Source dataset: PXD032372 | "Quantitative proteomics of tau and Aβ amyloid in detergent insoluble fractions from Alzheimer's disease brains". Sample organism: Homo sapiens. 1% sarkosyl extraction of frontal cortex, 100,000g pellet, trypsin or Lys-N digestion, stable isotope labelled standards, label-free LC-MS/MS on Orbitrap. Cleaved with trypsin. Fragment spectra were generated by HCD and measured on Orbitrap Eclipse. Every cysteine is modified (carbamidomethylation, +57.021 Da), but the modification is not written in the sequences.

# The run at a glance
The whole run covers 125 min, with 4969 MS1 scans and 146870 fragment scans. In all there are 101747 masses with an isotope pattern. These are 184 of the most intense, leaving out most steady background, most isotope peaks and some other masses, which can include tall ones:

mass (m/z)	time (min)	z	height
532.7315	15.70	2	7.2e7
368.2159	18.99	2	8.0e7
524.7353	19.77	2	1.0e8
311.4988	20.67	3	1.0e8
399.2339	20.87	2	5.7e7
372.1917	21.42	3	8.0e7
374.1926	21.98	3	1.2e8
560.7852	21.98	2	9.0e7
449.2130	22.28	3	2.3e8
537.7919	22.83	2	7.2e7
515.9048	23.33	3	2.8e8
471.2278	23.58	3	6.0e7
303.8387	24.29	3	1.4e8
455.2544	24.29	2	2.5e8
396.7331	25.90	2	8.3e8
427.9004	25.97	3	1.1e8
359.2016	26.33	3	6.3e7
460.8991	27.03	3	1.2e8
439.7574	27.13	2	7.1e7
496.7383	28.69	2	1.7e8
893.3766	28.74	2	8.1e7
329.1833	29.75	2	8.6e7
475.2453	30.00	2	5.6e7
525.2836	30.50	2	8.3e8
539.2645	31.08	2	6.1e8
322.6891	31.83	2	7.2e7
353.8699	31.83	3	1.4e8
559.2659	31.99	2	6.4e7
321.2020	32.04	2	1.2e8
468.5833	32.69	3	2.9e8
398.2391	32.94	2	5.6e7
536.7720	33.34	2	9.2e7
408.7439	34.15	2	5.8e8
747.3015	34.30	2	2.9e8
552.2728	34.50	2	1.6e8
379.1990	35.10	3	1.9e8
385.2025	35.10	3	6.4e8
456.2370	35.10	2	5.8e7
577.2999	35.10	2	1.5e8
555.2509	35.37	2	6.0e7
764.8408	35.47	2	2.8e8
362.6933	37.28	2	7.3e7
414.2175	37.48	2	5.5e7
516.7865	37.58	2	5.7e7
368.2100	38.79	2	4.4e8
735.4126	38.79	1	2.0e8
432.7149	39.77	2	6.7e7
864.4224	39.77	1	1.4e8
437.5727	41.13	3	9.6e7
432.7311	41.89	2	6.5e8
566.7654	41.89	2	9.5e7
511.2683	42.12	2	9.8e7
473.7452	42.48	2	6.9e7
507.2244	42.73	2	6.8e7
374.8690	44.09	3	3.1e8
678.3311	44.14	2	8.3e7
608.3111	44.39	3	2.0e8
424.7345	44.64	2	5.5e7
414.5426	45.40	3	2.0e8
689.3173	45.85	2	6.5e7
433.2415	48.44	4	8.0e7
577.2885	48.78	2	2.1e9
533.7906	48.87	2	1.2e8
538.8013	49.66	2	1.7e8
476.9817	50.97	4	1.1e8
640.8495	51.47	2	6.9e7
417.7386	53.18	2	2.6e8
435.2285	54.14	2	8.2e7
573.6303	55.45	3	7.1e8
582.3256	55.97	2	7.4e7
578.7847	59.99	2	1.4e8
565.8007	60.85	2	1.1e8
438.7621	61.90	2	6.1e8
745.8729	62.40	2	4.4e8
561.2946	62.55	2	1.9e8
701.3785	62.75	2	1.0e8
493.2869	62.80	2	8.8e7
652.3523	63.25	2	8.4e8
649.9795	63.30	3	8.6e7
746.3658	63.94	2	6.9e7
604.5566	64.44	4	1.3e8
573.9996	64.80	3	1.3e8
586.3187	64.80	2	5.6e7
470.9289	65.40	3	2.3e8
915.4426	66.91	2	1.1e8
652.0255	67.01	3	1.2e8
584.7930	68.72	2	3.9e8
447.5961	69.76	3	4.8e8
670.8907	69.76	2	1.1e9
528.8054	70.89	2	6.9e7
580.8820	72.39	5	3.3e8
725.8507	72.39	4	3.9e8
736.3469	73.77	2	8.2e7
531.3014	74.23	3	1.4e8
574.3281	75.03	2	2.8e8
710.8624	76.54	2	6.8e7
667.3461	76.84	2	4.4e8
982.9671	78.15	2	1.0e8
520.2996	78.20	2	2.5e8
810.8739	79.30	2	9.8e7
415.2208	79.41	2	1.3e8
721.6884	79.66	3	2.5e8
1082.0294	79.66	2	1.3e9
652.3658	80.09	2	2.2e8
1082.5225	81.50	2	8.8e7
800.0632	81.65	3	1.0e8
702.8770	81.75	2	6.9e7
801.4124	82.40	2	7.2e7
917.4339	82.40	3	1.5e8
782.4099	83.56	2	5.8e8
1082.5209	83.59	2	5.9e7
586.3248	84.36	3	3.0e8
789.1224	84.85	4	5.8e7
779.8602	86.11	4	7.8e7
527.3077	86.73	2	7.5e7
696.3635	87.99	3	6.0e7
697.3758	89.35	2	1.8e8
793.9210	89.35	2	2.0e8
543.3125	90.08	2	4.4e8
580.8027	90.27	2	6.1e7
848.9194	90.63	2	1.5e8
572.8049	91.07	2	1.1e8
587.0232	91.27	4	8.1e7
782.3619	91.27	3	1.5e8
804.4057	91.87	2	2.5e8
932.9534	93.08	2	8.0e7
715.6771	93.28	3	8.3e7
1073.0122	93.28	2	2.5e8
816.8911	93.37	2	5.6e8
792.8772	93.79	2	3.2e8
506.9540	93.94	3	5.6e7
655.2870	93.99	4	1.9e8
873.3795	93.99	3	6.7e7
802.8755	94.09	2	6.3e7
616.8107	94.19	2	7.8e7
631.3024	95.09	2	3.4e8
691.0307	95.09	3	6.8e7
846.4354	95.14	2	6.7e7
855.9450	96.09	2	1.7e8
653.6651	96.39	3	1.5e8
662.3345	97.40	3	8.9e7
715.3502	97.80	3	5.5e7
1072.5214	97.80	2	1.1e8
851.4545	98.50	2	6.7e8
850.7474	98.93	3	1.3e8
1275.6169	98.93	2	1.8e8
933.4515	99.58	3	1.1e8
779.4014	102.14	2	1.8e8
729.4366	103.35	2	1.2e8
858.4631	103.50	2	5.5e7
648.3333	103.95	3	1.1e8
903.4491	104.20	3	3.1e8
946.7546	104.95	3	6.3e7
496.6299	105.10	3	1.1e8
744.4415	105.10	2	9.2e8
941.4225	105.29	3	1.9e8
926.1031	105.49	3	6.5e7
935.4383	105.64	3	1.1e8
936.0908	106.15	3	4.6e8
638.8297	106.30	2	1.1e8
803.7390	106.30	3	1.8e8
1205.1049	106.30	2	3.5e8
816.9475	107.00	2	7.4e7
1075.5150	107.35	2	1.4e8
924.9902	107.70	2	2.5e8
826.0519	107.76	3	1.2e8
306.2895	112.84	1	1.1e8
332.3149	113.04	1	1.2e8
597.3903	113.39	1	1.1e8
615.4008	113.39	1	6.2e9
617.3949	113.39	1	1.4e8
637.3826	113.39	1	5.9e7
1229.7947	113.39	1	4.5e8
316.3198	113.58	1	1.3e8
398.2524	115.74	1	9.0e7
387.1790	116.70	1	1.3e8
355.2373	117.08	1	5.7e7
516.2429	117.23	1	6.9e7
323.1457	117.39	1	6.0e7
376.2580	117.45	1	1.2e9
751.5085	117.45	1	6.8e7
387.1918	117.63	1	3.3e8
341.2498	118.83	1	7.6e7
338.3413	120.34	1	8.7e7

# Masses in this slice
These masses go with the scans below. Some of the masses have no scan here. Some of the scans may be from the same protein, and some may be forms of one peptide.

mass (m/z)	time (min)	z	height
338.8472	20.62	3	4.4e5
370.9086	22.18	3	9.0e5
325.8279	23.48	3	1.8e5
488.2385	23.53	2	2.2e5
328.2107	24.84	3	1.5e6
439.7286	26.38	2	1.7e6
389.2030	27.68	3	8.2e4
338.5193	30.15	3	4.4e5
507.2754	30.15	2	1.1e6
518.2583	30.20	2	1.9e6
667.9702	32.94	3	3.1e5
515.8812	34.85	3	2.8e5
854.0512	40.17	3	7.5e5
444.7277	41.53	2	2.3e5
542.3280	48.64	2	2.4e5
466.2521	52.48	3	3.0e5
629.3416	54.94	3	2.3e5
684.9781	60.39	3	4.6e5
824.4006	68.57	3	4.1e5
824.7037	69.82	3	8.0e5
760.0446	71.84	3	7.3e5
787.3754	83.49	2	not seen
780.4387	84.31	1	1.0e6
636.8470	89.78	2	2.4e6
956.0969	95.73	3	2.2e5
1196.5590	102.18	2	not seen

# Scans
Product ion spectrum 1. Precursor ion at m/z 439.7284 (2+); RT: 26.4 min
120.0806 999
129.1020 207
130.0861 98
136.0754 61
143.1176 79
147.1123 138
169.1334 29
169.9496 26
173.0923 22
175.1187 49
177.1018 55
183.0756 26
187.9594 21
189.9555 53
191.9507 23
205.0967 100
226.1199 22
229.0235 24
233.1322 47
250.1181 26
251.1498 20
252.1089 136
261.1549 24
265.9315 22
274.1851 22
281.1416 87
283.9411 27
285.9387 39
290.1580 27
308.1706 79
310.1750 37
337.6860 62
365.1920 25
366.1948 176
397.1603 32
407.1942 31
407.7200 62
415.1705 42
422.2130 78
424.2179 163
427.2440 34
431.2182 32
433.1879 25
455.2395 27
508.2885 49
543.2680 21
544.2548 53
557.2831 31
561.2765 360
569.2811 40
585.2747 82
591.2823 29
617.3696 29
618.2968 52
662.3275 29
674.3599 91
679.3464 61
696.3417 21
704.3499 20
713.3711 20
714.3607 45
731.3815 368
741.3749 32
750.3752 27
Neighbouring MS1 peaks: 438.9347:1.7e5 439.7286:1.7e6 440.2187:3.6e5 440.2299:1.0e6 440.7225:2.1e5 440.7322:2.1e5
Likeliest peptide: FGIHNYK (0.99)
Protein: Protein kinase C epsilon type (PRKCE, Q02156)
Marked peaks: 120.0806 (imm F); 129.1020 (y1-H2O); 130.0861 (y1-NH3); 136.0754 (imm Y); 147.1123 (y1); 177.1018 (a2); 205.0967 (b2); 251.1498 (internal-IH); 252.1089 (internal-HN); 281.1416 (y4^2+); 308.1706 (internal-GIH); 310.1750 (y2); 337.6860 (y5^2+); 365.1920 (internal-IHN); 366.1948 (y6^2+); 407.1942 (y3-NH3); 415.1705 (internal-HNY); 422.2130 (internal-GIHN); 424.2179 (y3); 427.2440 (a4); 431.2182 (precursor-NH3^2+); 455.2395 (b4); 543.2680 (y4-H2O); 544.2548 (y4-NH3); 561.2765 (y4); 569.2811 (b5); 674.3599 (y5); 714.3607 (y6-NH3); 731.3815 (y6)

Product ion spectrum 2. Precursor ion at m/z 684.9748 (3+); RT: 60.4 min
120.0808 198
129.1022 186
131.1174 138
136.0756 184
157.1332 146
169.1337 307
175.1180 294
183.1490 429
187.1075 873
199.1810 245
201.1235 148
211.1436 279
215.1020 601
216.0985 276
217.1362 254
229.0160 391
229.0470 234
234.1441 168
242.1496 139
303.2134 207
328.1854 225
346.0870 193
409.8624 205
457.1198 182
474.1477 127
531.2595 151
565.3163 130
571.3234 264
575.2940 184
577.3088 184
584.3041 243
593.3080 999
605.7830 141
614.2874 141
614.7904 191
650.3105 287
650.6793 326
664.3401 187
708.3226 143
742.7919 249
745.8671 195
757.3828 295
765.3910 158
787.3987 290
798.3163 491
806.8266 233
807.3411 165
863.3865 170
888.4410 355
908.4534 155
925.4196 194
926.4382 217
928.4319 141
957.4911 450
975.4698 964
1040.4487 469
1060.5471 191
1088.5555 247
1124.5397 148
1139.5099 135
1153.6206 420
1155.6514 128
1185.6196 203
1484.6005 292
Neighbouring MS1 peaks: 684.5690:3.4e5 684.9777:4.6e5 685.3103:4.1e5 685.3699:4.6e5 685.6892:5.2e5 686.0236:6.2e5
Likeliest peptide: DVILQDDDVDCTMTEKR (0.99)
Protein: Protein kinase C epsilon type (PRKCE, Q02156)
Marked peaks: 175.1180 (y1); 187.1075 (a2); 215.1020 (b2); 303.2134 (y2); 328.1854 (b3); 346.0870 (internal-DDD); 474.1477 (internal-QDDD); 664.3401 (y5); 742.7919 (y12^2+); 765.3910 (y6); 798.3163 (y13-NH3^2+); 806.8266 (y13^2+); 925.4196 (y7); 1040.4487 (y8); 1139.5099 (y9); 1484.6005 (y12)

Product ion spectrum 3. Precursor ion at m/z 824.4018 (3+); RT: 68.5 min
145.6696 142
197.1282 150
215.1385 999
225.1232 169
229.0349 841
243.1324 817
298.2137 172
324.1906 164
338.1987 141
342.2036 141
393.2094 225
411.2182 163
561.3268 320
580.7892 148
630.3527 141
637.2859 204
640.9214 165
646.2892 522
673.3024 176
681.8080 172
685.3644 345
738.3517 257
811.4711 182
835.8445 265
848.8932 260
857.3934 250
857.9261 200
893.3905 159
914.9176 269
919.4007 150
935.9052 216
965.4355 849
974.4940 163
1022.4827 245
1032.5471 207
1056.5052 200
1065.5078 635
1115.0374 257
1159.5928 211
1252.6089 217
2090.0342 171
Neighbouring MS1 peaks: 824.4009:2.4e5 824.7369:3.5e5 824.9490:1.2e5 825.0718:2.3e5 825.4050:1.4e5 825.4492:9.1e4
Likeliest peptide: ELVSLTDQESEEHYHLTEALK (0.90)
Protein: Rho guanine nucleotide exchange factor TIAM2 (TIAM2, Q8IVF5)
Marked peaks: 215.1385 (a2); 225.1232 (b2-H2O); 243.1324 (b2); 324.1906 (b3-H2O); 342.2036 (b3); 411.2182 (b4-H2O); 561.3268 (y5); 811.4711 (y7); 848.8932 (y14-NH3^2+); 857.3934 (y14^2+); 914.9176 (y15^2+); 965.4355 (y16^2+); 1056.5052 (y18-H2O^2+); 1065.5078 (y18^2+); 1115.0374 (y19^2+)

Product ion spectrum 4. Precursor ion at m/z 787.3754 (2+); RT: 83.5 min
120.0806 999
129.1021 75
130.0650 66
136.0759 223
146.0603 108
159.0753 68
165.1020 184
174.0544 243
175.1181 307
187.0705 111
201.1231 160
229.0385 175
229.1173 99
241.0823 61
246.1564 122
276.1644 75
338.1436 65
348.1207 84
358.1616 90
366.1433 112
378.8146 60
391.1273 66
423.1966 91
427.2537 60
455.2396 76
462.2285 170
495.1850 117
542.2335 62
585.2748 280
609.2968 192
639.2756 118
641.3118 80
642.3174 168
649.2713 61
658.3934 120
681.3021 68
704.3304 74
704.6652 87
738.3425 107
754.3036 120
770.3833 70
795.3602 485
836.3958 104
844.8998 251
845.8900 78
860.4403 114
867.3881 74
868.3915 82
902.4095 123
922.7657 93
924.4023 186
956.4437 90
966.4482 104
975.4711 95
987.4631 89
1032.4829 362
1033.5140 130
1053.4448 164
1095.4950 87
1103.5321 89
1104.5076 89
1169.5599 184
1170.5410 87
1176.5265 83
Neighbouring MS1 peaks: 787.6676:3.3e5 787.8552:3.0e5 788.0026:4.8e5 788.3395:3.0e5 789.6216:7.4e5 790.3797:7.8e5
Likeliest peptide: DLELFGEQPPGDTR (0.99)
Protein: STE20-related kinase adapter protein alpha (STRADA, Q7RTN6)
Marked peaks: 120.0806 (imm F); 175.1181 (y1); 201.1231 (a2); 229.1173 (b2); 276.1644 (y2); 358.1616 (b3); 642.3174 (y6); 770.3833 (y7); 956.4437 (y9); 1103.5321 (y10)

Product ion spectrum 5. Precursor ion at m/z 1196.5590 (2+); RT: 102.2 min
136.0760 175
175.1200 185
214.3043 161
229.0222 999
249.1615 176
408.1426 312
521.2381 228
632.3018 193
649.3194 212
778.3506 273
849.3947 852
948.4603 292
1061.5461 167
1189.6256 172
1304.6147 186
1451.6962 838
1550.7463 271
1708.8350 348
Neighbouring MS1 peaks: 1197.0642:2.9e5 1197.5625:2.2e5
Likeliest peptide: IYEDYGTVFDQLVAEQSGTEK (0.99)
Protein: Rho guanine nucleotide exchange factor TIAM2 (TIAM2, Q8IVF5)
Marked peaks: 136.0760 (imm Y); 249.1615 (a2); 649.3194 (y6); 778.3506 (y7); 849.3947 (y8); 948.4603 (y9); 1061.5461 (y10); 1189.6256 (y11); 1304.6147 (y12); 1451.6962 (y13); 1550.7463 (y14); 1708.8350 (y16)

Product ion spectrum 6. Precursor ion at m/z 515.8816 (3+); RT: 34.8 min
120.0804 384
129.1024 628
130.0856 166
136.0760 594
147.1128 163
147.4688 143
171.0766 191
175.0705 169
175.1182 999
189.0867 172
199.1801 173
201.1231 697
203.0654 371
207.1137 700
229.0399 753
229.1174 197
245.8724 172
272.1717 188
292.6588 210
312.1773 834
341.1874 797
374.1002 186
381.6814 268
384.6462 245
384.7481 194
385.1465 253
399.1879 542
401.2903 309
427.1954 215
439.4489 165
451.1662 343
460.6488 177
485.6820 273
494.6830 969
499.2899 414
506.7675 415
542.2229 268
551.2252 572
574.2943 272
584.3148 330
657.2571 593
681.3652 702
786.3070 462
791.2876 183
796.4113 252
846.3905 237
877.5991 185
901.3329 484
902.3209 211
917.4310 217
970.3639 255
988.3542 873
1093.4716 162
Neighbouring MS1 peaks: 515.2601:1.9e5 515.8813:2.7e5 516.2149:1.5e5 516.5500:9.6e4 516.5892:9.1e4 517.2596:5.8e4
Likeliest peptide: ESDILSDEDDDHR (0.99)
Protein: Rho guanine nucleotide exchange factor TIAM2 (TIAM2, Q8IVF5)
Marked peaks: 175.1182 (y1); 189.0867 (a2); 312.1773 (y2); 384.6462 (y6-H2O^2+); 451.1662 (y7^2+); 485.6820 (y8-H2O^2+); 494.6830 (y8^2+); 551.2252 (y9^2+); 657.2571 (y5); 786.3070 (y6); 901.3329 (y7); 988.3542 (y8)

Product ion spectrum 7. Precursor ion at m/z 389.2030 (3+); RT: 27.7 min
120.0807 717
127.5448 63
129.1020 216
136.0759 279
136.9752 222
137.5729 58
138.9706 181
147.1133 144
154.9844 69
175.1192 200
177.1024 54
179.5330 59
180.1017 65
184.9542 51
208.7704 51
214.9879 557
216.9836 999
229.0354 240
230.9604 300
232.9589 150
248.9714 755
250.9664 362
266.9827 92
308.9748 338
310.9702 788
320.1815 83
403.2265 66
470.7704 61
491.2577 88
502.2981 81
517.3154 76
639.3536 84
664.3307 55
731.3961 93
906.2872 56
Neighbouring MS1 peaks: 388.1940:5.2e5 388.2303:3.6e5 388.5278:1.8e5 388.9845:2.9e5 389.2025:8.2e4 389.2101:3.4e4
Likeliest peptide: SPDGAVHVVER (0.90)
Protein: SEC14-like protein 5 (SEC14L5, O43304)
Marked peaks: 175.1192 (y1); 320.1815 (y5^2+); 403.2265 (y3); 491.2577 (y9^2+); 502.2981 (y4); 639.3536 (y5)

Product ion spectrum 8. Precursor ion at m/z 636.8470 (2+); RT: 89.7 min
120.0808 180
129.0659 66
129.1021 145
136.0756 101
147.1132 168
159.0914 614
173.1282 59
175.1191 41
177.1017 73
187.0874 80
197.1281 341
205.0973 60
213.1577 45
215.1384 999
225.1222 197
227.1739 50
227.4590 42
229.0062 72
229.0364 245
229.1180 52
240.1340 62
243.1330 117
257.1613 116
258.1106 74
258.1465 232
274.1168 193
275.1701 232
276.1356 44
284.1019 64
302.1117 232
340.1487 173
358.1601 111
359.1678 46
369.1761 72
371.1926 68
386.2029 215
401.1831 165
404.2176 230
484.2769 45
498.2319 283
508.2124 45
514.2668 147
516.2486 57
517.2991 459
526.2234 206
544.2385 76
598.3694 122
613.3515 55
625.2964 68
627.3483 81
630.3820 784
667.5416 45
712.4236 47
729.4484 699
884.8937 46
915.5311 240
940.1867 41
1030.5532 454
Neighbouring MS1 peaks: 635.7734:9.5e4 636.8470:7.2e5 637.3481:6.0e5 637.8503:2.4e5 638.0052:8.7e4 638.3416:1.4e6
Likeliest peptide: EIDWVLLEQK (0.99)
Protein: Protein kinase C epsilon type (PRKCE, Q02156)
Marked peaks: 129.1021 (y1-H2O); 147.1132 (y1); 159.0914 (imm W); 213.1577 (internal-VL); 215.1384 (a2); 225.1222 (b2-H2O); 227.1739 (internal-LL); 229.1180 (internal-ID); 243.1330 (b2); 257.1613 (y2-H2O); 258.1465 (y2-NH3); 274.1168 (internal-DW-CO); 275.1701 (y2); 302.1117 (internal-DW); 340.1487 (b3-H2O); 358.1601 (b3); 371.1926 (internal-LEQ); 386.2029 (y3-H2O); 401.1831 (internal-DWV); 404.2176 (y3); 484.2769 (internal-LLEQ); 514.2668 (internal-IDWV); 517.2991 (y4); 526.2234 (b4-H2O); 544.2385 (b4); 613.3515 (y5-NH3); 625.2964 (b5-H2O); 630.3820 (y5); 712.4236 (y6-NH3); 729.4484 (y6); 915.5311 (y7); 1030.5532 (y8)

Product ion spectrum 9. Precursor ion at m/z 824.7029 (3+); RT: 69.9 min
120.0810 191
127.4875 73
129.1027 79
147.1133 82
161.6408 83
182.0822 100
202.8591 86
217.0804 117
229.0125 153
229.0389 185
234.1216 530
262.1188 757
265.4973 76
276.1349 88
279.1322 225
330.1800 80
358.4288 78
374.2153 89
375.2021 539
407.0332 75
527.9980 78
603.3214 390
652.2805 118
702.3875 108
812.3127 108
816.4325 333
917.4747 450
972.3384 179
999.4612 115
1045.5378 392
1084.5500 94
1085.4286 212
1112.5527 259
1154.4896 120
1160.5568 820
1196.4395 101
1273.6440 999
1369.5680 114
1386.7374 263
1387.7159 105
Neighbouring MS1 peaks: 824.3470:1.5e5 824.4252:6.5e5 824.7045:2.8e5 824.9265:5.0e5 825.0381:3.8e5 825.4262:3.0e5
Likeliest peptide: SEIEGRPETIFQLCCSDSESK (0.90)
Protein: Rho guanine nucleotide exchange factor TIAM2 (TIAM2, Q8IVF5)
Marked peaks: 120.0810 (imm F); 129.1027 (y1-H2O); 147.1133 (y1); 217.0804 (b2); 652.2805 (y6); 812.3127 (y7); 972.3384 (y8); 999.4612 (b9); 1085.4286 (y9); 1112.5527 (b10); 1154.4896 (b20-H2O^2+); 1196.4395 (y10-NH3)
Likely interfering peptide: NFILDQTNVSAAAQR [z=2] - 262.1188 (b2); 374.2153 (y3); 375.2021 (b3); 603.3214 (y6); 702.3875 (y7); 816.4325 (y8); 917.4747 (y9); 1045.5378 (b9); 1273.6440 (y12); 1386.7374 (y13)

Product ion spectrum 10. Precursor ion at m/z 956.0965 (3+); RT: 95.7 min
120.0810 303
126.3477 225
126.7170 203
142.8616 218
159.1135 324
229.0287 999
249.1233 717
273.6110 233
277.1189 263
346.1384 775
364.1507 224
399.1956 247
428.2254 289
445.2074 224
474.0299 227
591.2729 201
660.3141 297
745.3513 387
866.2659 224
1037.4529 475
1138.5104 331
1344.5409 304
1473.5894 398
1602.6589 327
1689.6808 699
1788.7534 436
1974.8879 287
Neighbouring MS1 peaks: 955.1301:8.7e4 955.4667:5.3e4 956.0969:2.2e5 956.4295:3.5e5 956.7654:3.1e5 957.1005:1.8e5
Likeliest peptide: EFSVQSLTSVVSEECFYETESHGKS (0.90)
Protein: Rho guanine nucleotide exchange factor TIAM2 (TIAM2, Q8IVF5)
Marked peaks: 120.0810 (imm F); 249.1233 (a2); 277.1189 (b2); 346.1384 (b3-H2O); 364.1507 (b3); 428.2254 (y4); 445.2074 (b4-H2O); 591.2729 (b5); 745.3513 (y7); 1037.4529 (y9); 1138.5104 (y20^2+); 1344.5409 (y11); 1473.5894 (y12); 1602.6589 (y13); 1689.6808 (y14); 1788.7534 (y15); 1974.8879 (b17-H2O)

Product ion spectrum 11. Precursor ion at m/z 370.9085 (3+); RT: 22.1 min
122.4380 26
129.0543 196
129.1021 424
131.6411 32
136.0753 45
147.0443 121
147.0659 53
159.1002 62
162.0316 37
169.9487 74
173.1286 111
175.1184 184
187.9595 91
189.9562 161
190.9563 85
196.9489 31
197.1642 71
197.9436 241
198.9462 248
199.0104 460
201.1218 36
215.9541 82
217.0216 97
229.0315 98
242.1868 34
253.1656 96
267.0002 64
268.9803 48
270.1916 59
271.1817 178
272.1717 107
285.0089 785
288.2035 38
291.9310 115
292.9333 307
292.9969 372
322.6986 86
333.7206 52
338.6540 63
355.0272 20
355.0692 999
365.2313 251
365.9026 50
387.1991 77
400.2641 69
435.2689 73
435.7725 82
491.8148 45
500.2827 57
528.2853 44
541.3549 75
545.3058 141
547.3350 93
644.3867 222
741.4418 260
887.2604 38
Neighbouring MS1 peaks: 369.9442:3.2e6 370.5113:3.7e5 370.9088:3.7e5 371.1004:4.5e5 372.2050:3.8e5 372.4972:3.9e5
Likeliest peptide: KIKPPFKPR (0.99)
Protein: Protein kinase C epsilon type (PRKCE, Q02156)
Marked peaks: 175.1184 (y1); 242.1868 (b2); 272.1717 (y2); 322.6986 (y5^2+); 365.2313 (precursor-NH3^3+); 400.2641 (y3); 435.2689 (y7^2+); 435.7725 (y7^2+ isotope); 491.8148 (y8^2+); 547.3350 (y4); 644.3867 (y5); 741.4418 (y6)

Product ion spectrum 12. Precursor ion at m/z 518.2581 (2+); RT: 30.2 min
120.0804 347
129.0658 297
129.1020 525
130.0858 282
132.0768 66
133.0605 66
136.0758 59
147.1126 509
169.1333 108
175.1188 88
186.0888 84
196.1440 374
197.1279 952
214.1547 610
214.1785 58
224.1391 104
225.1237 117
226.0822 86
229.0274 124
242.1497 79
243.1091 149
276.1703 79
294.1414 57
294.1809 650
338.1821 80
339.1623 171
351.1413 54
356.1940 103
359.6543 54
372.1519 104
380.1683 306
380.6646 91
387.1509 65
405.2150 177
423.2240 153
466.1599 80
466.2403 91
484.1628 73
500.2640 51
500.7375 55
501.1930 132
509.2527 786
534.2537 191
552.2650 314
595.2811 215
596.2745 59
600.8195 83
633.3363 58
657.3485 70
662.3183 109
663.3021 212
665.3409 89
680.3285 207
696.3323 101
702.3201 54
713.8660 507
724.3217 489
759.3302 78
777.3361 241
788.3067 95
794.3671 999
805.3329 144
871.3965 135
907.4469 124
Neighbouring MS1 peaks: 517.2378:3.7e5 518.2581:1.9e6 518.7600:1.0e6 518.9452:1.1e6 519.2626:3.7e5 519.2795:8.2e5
Likeliest peptide: QINQEEFK (0.99)
Protein: Protein kinase C epsilon type (PRKCE, Q02156)
Marked peaks: 120.0804 (imm F); 129.1020 (y1-H2O); 130.0858 (y1-NH3); 147.1126 (y1); 214.1547 (a2); 224.1391 (b2-H2O); 225.1237 (b2-NH3); 242.1497 (b2); 243.1091 (internal-NQ); 276.1703 (y2-H2O); 294.1809 (y2); 338.1821 (b3-H2O); 339.1623 (b3-NH3); 356.1940 (b3); 372.1519 (internal-NQE); 387.1509 (internal-QEE); 405.2150 (y3-H2O); 423.2240 (y3); 466.2403 (b4-H2O); 501.1930 (internal-NQEE); 509.2527 (precursor-H2O^2+); 534.2537 (y4-H2O); 552.2650 (y4); 595.2811 (b5-H2O); 662.3183 (y5-H2O); 663.3021 (y5-NH3); 680.3285 (y5); 724.3217 (b6-H2O); 777.3361 (y6-NH3); 794.3671 (y6); 871.3965 (b7-H2O); 907.4469 (y7)

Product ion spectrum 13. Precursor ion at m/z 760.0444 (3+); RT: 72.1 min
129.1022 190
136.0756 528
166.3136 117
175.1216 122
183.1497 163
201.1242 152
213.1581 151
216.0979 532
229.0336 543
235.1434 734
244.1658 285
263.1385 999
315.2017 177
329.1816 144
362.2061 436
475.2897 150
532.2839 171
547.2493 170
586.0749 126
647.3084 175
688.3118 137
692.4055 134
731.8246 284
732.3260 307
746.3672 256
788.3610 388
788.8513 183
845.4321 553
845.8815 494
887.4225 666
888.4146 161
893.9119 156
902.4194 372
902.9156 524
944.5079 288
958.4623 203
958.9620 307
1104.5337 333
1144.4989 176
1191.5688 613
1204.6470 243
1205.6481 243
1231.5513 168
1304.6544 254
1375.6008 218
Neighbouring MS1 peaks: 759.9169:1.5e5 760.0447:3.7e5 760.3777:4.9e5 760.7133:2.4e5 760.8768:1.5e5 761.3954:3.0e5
Likeliest peptide: VYVIIDLSGSSGEAPKDNEER (0.99)
Protein: Protein kinase C epsilon type (PRKCE, Q02156)
Marked peaks: 136.0756 (imm Y); 175.1216 (y1); 201.1242 (internal-LS); 213.1581 (internal-VI); 235.1434 (a2); 263.1385 (b2); 362.2061 (b3); 475.2897 (b4); 547.2493 (y4); 688.3118 (y13^2+); 731.8246 (y14^2+); 732.3260 (y14^2+ isotope); 788.3610 (y15^2+); 845.8815 (y16^2+); 887.4225 (y7); 893.9119 (y17-NH3^2+); 902.4194 (y17^2+); 902.9156 (y17^2+ isotope); 958.4623 (y8); 958.9620 (y18^2+); 1231.5513 (y11); 1375.6008 (y13)
Likely interfering peptide: SQLSCVVVDDIER [z=2] - 216.0979 (b2); 329.1816 (b3); 746.3672 (y6); 845.4321 (y7); 944.5079 (y8); 1104.5337 (y9); 1191.5688 (y10); 1304.6544 (y11)

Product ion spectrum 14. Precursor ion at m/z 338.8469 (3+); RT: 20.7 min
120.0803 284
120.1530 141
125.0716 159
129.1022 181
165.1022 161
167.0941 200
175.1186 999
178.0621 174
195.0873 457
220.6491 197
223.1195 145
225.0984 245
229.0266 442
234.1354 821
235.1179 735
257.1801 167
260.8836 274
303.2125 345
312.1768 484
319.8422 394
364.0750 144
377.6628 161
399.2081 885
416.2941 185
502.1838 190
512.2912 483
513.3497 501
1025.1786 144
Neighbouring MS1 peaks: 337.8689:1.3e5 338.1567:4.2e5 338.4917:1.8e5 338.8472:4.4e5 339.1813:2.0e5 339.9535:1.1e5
Likeliest peptide: GHFCPIKR (0.99)
Protein: Rho guanine nucleotide exchange factor TIAM2 (TIAM2, Q8IVF5)
Marked peaks: 120.0803 (imm F); 167.0941 (a2); 175.1186 (y1); 195.0873 (b2); 257.1801 (y4^2+); 303.2125 (y2); 319.8422 (y7^3+); 416.2941 (y3); 502.1838 (b4); 513.3497 (y4)

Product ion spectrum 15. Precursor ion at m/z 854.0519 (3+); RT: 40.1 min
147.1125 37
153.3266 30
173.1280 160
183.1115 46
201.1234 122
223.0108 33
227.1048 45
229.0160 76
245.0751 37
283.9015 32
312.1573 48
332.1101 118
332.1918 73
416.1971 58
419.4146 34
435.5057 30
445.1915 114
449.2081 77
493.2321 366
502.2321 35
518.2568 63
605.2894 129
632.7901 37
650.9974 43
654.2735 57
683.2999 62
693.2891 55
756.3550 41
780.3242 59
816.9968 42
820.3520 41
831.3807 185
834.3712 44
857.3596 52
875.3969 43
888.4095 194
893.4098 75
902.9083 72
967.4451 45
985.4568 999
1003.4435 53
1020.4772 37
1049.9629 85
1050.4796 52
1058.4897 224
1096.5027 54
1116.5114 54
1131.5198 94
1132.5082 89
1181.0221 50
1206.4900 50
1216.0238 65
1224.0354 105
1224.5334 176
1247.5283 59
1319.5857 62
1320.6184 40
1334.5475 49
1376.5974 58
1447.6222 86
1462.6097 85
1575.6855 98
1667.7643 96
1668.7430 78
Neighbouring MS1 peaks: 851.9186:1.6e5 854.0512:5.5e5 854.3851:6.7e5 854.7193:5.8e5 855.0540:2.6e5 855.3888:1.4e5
Likeliest peptide: ISEDPDVHPEAEQQPGPESGEGQK (0.99)
Protein: Rho guanine nucleotide exchange factor TIAM2 (TIAM2, Q8IVF5)
Marked peaks: 147.1125 (y1); 173.1280 (a2); 183.1115 (b2-H2O); 201.1234 (b2); 227.1048 (internal-PE); 245.0751 (internal-ED); 312.1573 (b3-H2O); 332.1101 (internal-SED); 332.1918 (y3); 416.1971 (y8^2+); 445.1915 (b4); 493.2321 (y10^2+); 518.2568 (y5); 605.2894 (y6); 683.2999 (internal-PEAEQQ); 756.3550 (b7); 831.3807 (y8); 834.3712 (y16^2+); 875.3969 (b8-H2O); 888.4095 (y9); 893.4098 (b8); 902.9083 (y17^2+); 967.4451 (y10-H2O); 985.4568 (y10); 1049.9629 (y20-NH3^2+); 1050.4796 (b20^2+); 1058.4897 (y20^2+); 1096.5027 (y11-NH3); 1224.0354 (y23^2+); 1224.5334 (y12-NH3); 1319.5857 (b12); 1447.6222 (b13); 1575.6855 (b14); 1667.7643 (y16)

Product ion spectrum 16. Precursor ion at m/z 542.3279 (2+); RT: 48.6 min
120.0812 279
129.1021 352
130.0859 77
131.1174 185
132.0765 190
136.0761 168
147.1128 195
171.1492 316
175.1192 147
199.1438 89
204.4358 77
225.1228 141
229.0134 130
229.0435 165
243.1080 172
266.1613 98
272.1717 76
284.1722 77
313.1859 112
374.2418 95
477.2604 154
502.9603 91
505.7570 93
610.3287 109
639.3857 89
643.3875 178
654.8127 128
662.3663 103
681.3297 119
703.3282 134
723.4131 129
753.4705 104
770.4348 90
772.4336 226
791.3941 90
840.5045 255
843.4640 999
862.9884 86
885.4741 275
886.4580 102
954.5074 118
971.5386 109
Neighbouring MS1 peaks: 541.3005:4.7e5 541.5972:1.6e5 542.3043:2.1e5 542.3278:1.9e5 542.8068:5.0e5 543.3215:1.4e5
Likeliest peptide: no confident match

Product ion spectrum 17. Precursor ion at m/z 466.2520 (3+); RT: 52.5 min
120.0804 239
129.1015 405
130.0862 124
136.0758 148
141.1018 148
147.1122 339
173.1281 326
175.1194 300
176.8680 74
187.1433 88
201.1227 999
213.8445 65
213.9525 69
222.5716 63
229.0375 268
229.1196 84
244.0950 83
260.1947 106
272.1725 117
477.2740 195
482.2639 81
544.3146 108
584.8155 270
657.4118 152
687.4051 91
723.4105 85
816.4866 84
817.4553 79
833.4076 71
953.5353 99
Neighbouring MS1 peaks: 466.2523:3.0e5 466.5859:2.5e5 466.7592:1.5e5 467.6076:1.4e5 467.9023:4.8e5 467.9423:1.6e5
Likeliest peptide: DLSQHDQVTLLK (0.99)
Protein: Nuclear receptor subfamily 1 group D member 1 (NR1D1, P20393)
Marked peaks: 129.1015 (y1-H2O); 130.0862 (y1-NH3); 147.1122 (y1); 187.1433 (y3^2+); 201.1227 (a2); 229.1196 (b2); 260.1947 (y2); 477.2740 (y8^2+); 584.8155 (y10^2+); 816.4866 (y7); 953.5353 (y8)

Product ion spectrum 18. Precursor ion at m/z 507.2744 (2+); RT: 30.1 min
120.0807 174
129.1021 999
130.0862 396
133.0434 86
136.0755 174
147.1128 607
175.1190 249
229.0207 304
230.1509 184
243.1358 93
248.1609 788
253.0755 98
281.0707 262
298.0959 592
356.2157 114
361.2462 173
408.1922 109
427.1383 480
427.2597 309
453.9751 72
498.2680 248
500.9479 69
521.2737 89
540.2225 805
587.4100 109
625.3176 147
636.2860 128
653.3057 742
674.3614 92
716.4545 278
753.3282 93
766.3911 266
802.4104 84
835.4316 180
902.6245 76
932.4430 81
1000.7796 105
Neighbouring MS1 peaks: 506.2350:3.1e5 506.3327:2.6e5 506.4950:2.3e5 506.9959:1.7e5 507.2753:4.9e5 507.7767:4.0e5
Likeliest peptide: CHELIITK (0.99)
Protein: Protein kinase C epsilon type (PRKCE, Q02156)
Marked peaks: 129.1021 (y1-H2O); 130.0862 (y1-NH3); 133.0434 (a1); 147.1128 (y1); 230.1509 (y2-H2O); 243.1358 (internal-EL); 248.1609 (y2); 298.0959 (b2); 356.2157 (internal-ELI); 361.2462 (y3); 427.1383 (b3); 427.2597 (y7^2+); 498.2680 (precursor-H2O^2+); 540.2225 (b4); 587.4100 (y5); 653.3057 (b5); 716.4545 (y6); 766.3911 (b6)

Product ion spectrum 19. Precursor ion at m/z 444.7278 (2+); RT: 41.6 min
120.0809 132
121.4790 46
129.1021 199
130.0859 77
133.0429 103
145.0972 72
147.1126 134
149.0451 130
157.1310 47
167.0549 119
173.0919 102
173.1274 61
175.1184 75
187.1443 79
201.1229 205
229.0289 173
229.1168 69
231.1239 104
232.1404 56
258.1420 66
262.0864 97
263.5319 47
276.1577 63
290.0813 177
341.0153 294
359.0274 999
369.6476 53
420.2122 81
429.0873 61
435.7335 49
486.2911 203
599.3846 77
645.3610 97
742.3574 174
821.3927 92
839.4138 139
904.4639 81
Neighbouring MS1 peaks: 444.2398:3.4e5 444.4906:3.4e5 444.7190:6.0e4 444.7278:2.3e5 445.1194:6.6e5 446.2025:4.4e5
Likeliest peptide: CELPLEK (0.90)
Protein: Rho guanine nucleotide exchange factor TIAM2 (TIAM2, Q8IVF5)
Marked peaks: 129.1021 (y1-H2O); 130.0859 (y1-NH3); 133.0429 (a1); 147.1126 (y1); 258.1420 (y2-H2O); 262.0864 (a2); 276.1577 (y2); 290.0813 (b2); 435.7335 (precursor-H2O^2+); 486.2911 (y4); 599.3846 (y5); 742.3574 (b6)

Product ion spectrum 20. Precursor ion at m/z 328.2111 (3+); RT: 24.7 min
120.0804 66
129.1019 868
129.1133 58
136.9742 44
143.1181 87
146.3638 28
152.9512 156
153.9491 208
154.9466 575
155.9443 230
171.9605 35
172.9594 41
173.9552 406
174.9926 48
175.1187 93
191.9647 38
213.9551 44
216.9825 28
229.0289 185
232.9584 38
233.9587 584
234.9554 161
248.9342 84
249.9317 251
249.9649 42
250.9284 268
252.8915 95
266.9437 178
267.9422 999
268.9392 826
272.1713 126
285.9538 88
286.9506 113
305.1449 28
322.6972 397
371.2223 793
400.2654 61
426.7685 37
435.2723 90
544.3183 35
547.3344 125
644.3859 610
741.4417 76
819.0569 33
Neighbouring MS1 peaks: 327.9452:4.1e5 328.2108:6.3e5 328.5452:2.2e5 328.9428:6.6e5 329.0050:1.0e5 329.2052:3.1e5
Compared with scan 11, this peptide measures about 128.09 Da lighter. Shared peaks include that scan's y1, y2, y3, y4, y5, y5^2+, y6 and y7^2+.
Likeliest peptide: IKPPFKPR (0.99)
Protein: Protein kinase C epsilon type (PRKCE, Q02156)
Marked peaks: 120.0804 (imm F); 129.1133 (imm R); 175.1187 (y1); 272.1713 (y2); 322.6972 (y5^2+); 371.2223 (y6^2+); 400.2654 (y3); 435.2723 (y7^2+); 547.3344 (y4); 644.3859 (y5); 741.4417 (y6)

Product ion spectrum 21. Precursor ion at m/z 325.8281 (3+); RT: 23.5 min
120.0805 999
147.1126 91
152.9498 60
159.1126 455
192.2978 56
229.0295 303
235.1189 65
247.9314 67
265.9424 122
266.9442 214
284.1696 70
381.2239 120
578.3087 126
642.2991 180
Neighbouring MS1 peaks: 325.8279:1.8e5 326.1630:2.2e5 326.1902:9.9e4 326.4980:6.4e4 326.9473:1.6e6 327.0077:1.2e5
Likeliest peptide: FSVNM[+15.9949]PHK (0.99)
Protein: Protein kinase C epsilon type (PRKCE, Q02156)
Marked peaks: 120.0805 (imm F); 147.1126 (y1); 235.1189 (internal-PH); 284.1696 (y2); 381.2239 (y3); 578.3087 (y5-CH4SO); 642.2991 (y5)

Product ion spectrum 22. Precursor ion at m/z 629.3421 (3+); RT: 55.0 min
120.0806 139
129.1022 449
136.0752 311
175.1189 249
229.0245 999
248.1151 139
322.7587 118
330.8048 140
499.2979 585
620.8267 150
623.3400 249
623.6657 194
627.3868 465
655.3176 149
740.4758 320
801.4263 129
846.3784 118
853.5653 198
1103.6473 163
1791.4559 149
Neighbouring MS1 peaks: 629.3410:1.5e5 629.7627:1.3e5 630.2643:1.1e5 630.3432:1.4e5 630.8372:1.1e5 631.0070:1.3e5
Likeliest peptide: QHSSTLESYLIKPVQR (0.90)
Protein: Rho guanine nucleotide exchange factor TIAM2 (TIAM2, Q8IVF5)
Marked peaks: 136.0752 (imm Y); 175.1189 (y1); 248.1151 (b2-H2O); 499.2979 (y4); 623.3400 (precursor-H2O^3+); 623.6657 (precursor-NH3^3+); 627.3868 (y5); 740.4758 (y6); 853.5653 (y7); 1103.6473 (y9)

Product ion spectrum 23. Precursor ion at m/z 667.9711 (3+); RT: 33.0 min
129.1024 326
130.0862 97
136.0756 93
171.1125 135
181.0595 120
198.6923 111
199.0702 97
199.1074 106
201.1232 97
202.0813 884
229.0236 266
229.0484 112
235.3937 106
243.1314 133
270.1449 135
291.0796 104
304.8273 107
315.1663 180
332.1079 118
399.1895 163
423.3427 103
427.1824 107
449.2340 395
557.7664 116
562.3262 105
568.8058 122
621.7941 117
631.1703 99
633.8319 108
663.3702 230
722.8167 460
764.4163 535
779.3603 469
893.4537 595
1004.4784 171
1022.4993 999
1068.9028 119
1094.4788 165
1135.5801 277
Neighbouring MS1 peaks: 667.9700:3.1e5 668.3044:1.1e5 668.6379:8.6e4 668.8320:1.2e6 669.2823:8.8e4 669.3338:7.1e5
Likeliest peptide: ESDILSDEDDDHRQTVK (0.90)
Protein: Rho guanine nucleotide exchange factor TIAM2 (TIAM2, Q8IVF5)
Marked peaks: 129.1024 (y1-H2O); 130.0862 (y1-NH3); 199.0702 (b2-H2O); 332.1079 (b3); 427.1824 (b4-H2O); 621.7941 (y10^2+); 722.8167 (y12^2+); 779.3603 (y13^2+)
Likely interfering peptide: SNIEETTISSQK [z=2] - 202.0813 (b2); 315.1663 (b3); 449.2340 (y4); 663.3702 (y6); 764.4163 (y7); 893.4537 (y8); 1022.4993 (y9); 1135.5801 (y10)

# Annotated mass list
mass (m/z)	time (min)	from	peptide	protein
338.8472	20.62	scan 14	GHFCPIKR	TIAM2
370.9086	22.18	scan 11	KIKPPFKPR	PRKCE
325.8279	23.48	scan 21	FSVNM[+15.9949]PHK	PRKCE
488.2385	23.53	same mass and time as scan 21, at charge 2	FSVNM[+15.9949]PHK	PRKCE
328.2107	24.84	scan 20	IKPPFKPR	PRKCE
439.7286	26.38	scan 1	FGIHNYK	PRKCE
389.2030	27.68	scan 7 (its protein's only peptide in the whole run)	SPDGAVHVVER	SEC14L5 (rests on one peptide)
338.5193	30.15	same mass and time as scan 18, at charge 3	CHELIITK	PRKCE
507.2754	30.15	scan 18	CHELIITK	PRKCE
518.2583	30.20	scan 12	QINQEEFK	PRKCE
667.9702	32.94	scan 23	ESDILSDEDDDHRQTVK	TIAM2
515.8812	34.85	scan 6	ESDILSDEDDDHR	TIAM2
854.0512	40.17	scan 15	ISEDPDVHPEAEQQPGPESGEGQK	TIAM2
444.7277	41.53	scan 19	CELPLEK	TIAM2
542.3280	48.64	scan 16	unknown	-
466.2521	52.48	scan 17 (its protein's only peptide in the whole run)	DLSQHDQVTLLK	NR1D1 (rests on one peptide)
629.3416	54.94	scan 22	QHSSTLESYLIKPVQR	TIAM2
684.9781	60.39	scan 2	DVILQDDDVDCTMTEKR	PRKCE
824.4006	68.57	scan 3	ELVSLTDQESEEHYHLTEALK	TIAM2
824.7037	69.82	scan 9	SEIEGRPETIFQLCCSDSESK	TIAM2
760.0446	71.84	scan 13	VYVIIDLSGSSGEAPKDNEER	PRKCE
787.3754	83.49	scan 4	DLELFGEQPPGDTR	STRADA
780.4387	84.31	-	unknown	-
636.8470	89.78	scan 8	EIDWVLLEQK	PRKCE
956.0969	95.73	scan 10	EFSVQSLTSVVSEECFYETESHGKS	TIAM2
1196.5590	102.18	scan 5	IYEDYGTVFDQLVAEQSGTEK	TIAM2

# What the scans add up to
- Scans 1, 2, 8, 11, 12, 13, 18, 20 and 21: 9 peptides of Protein kinase C epsilon type (PRKCE, Q02156). These scans cover residues 125-145, 212-219, 237-251, 442-458, 670-688 and 719-726 of its 737 residues.
- Scans 3, 5, 6, 9, 10, 14, 15, 19, 22 and 23: 10 peptides of Rho guanine nucleotide exchange factor TIAM2 (TIAM2, Q8IVF5). These scans cover residues 1236-1251, 1261-1281, 1296-1316, 1423-1443, 1464-1470, 1564-1580, 1597-1620, 1630-1637 and 1677-1701 of its 1701 residues.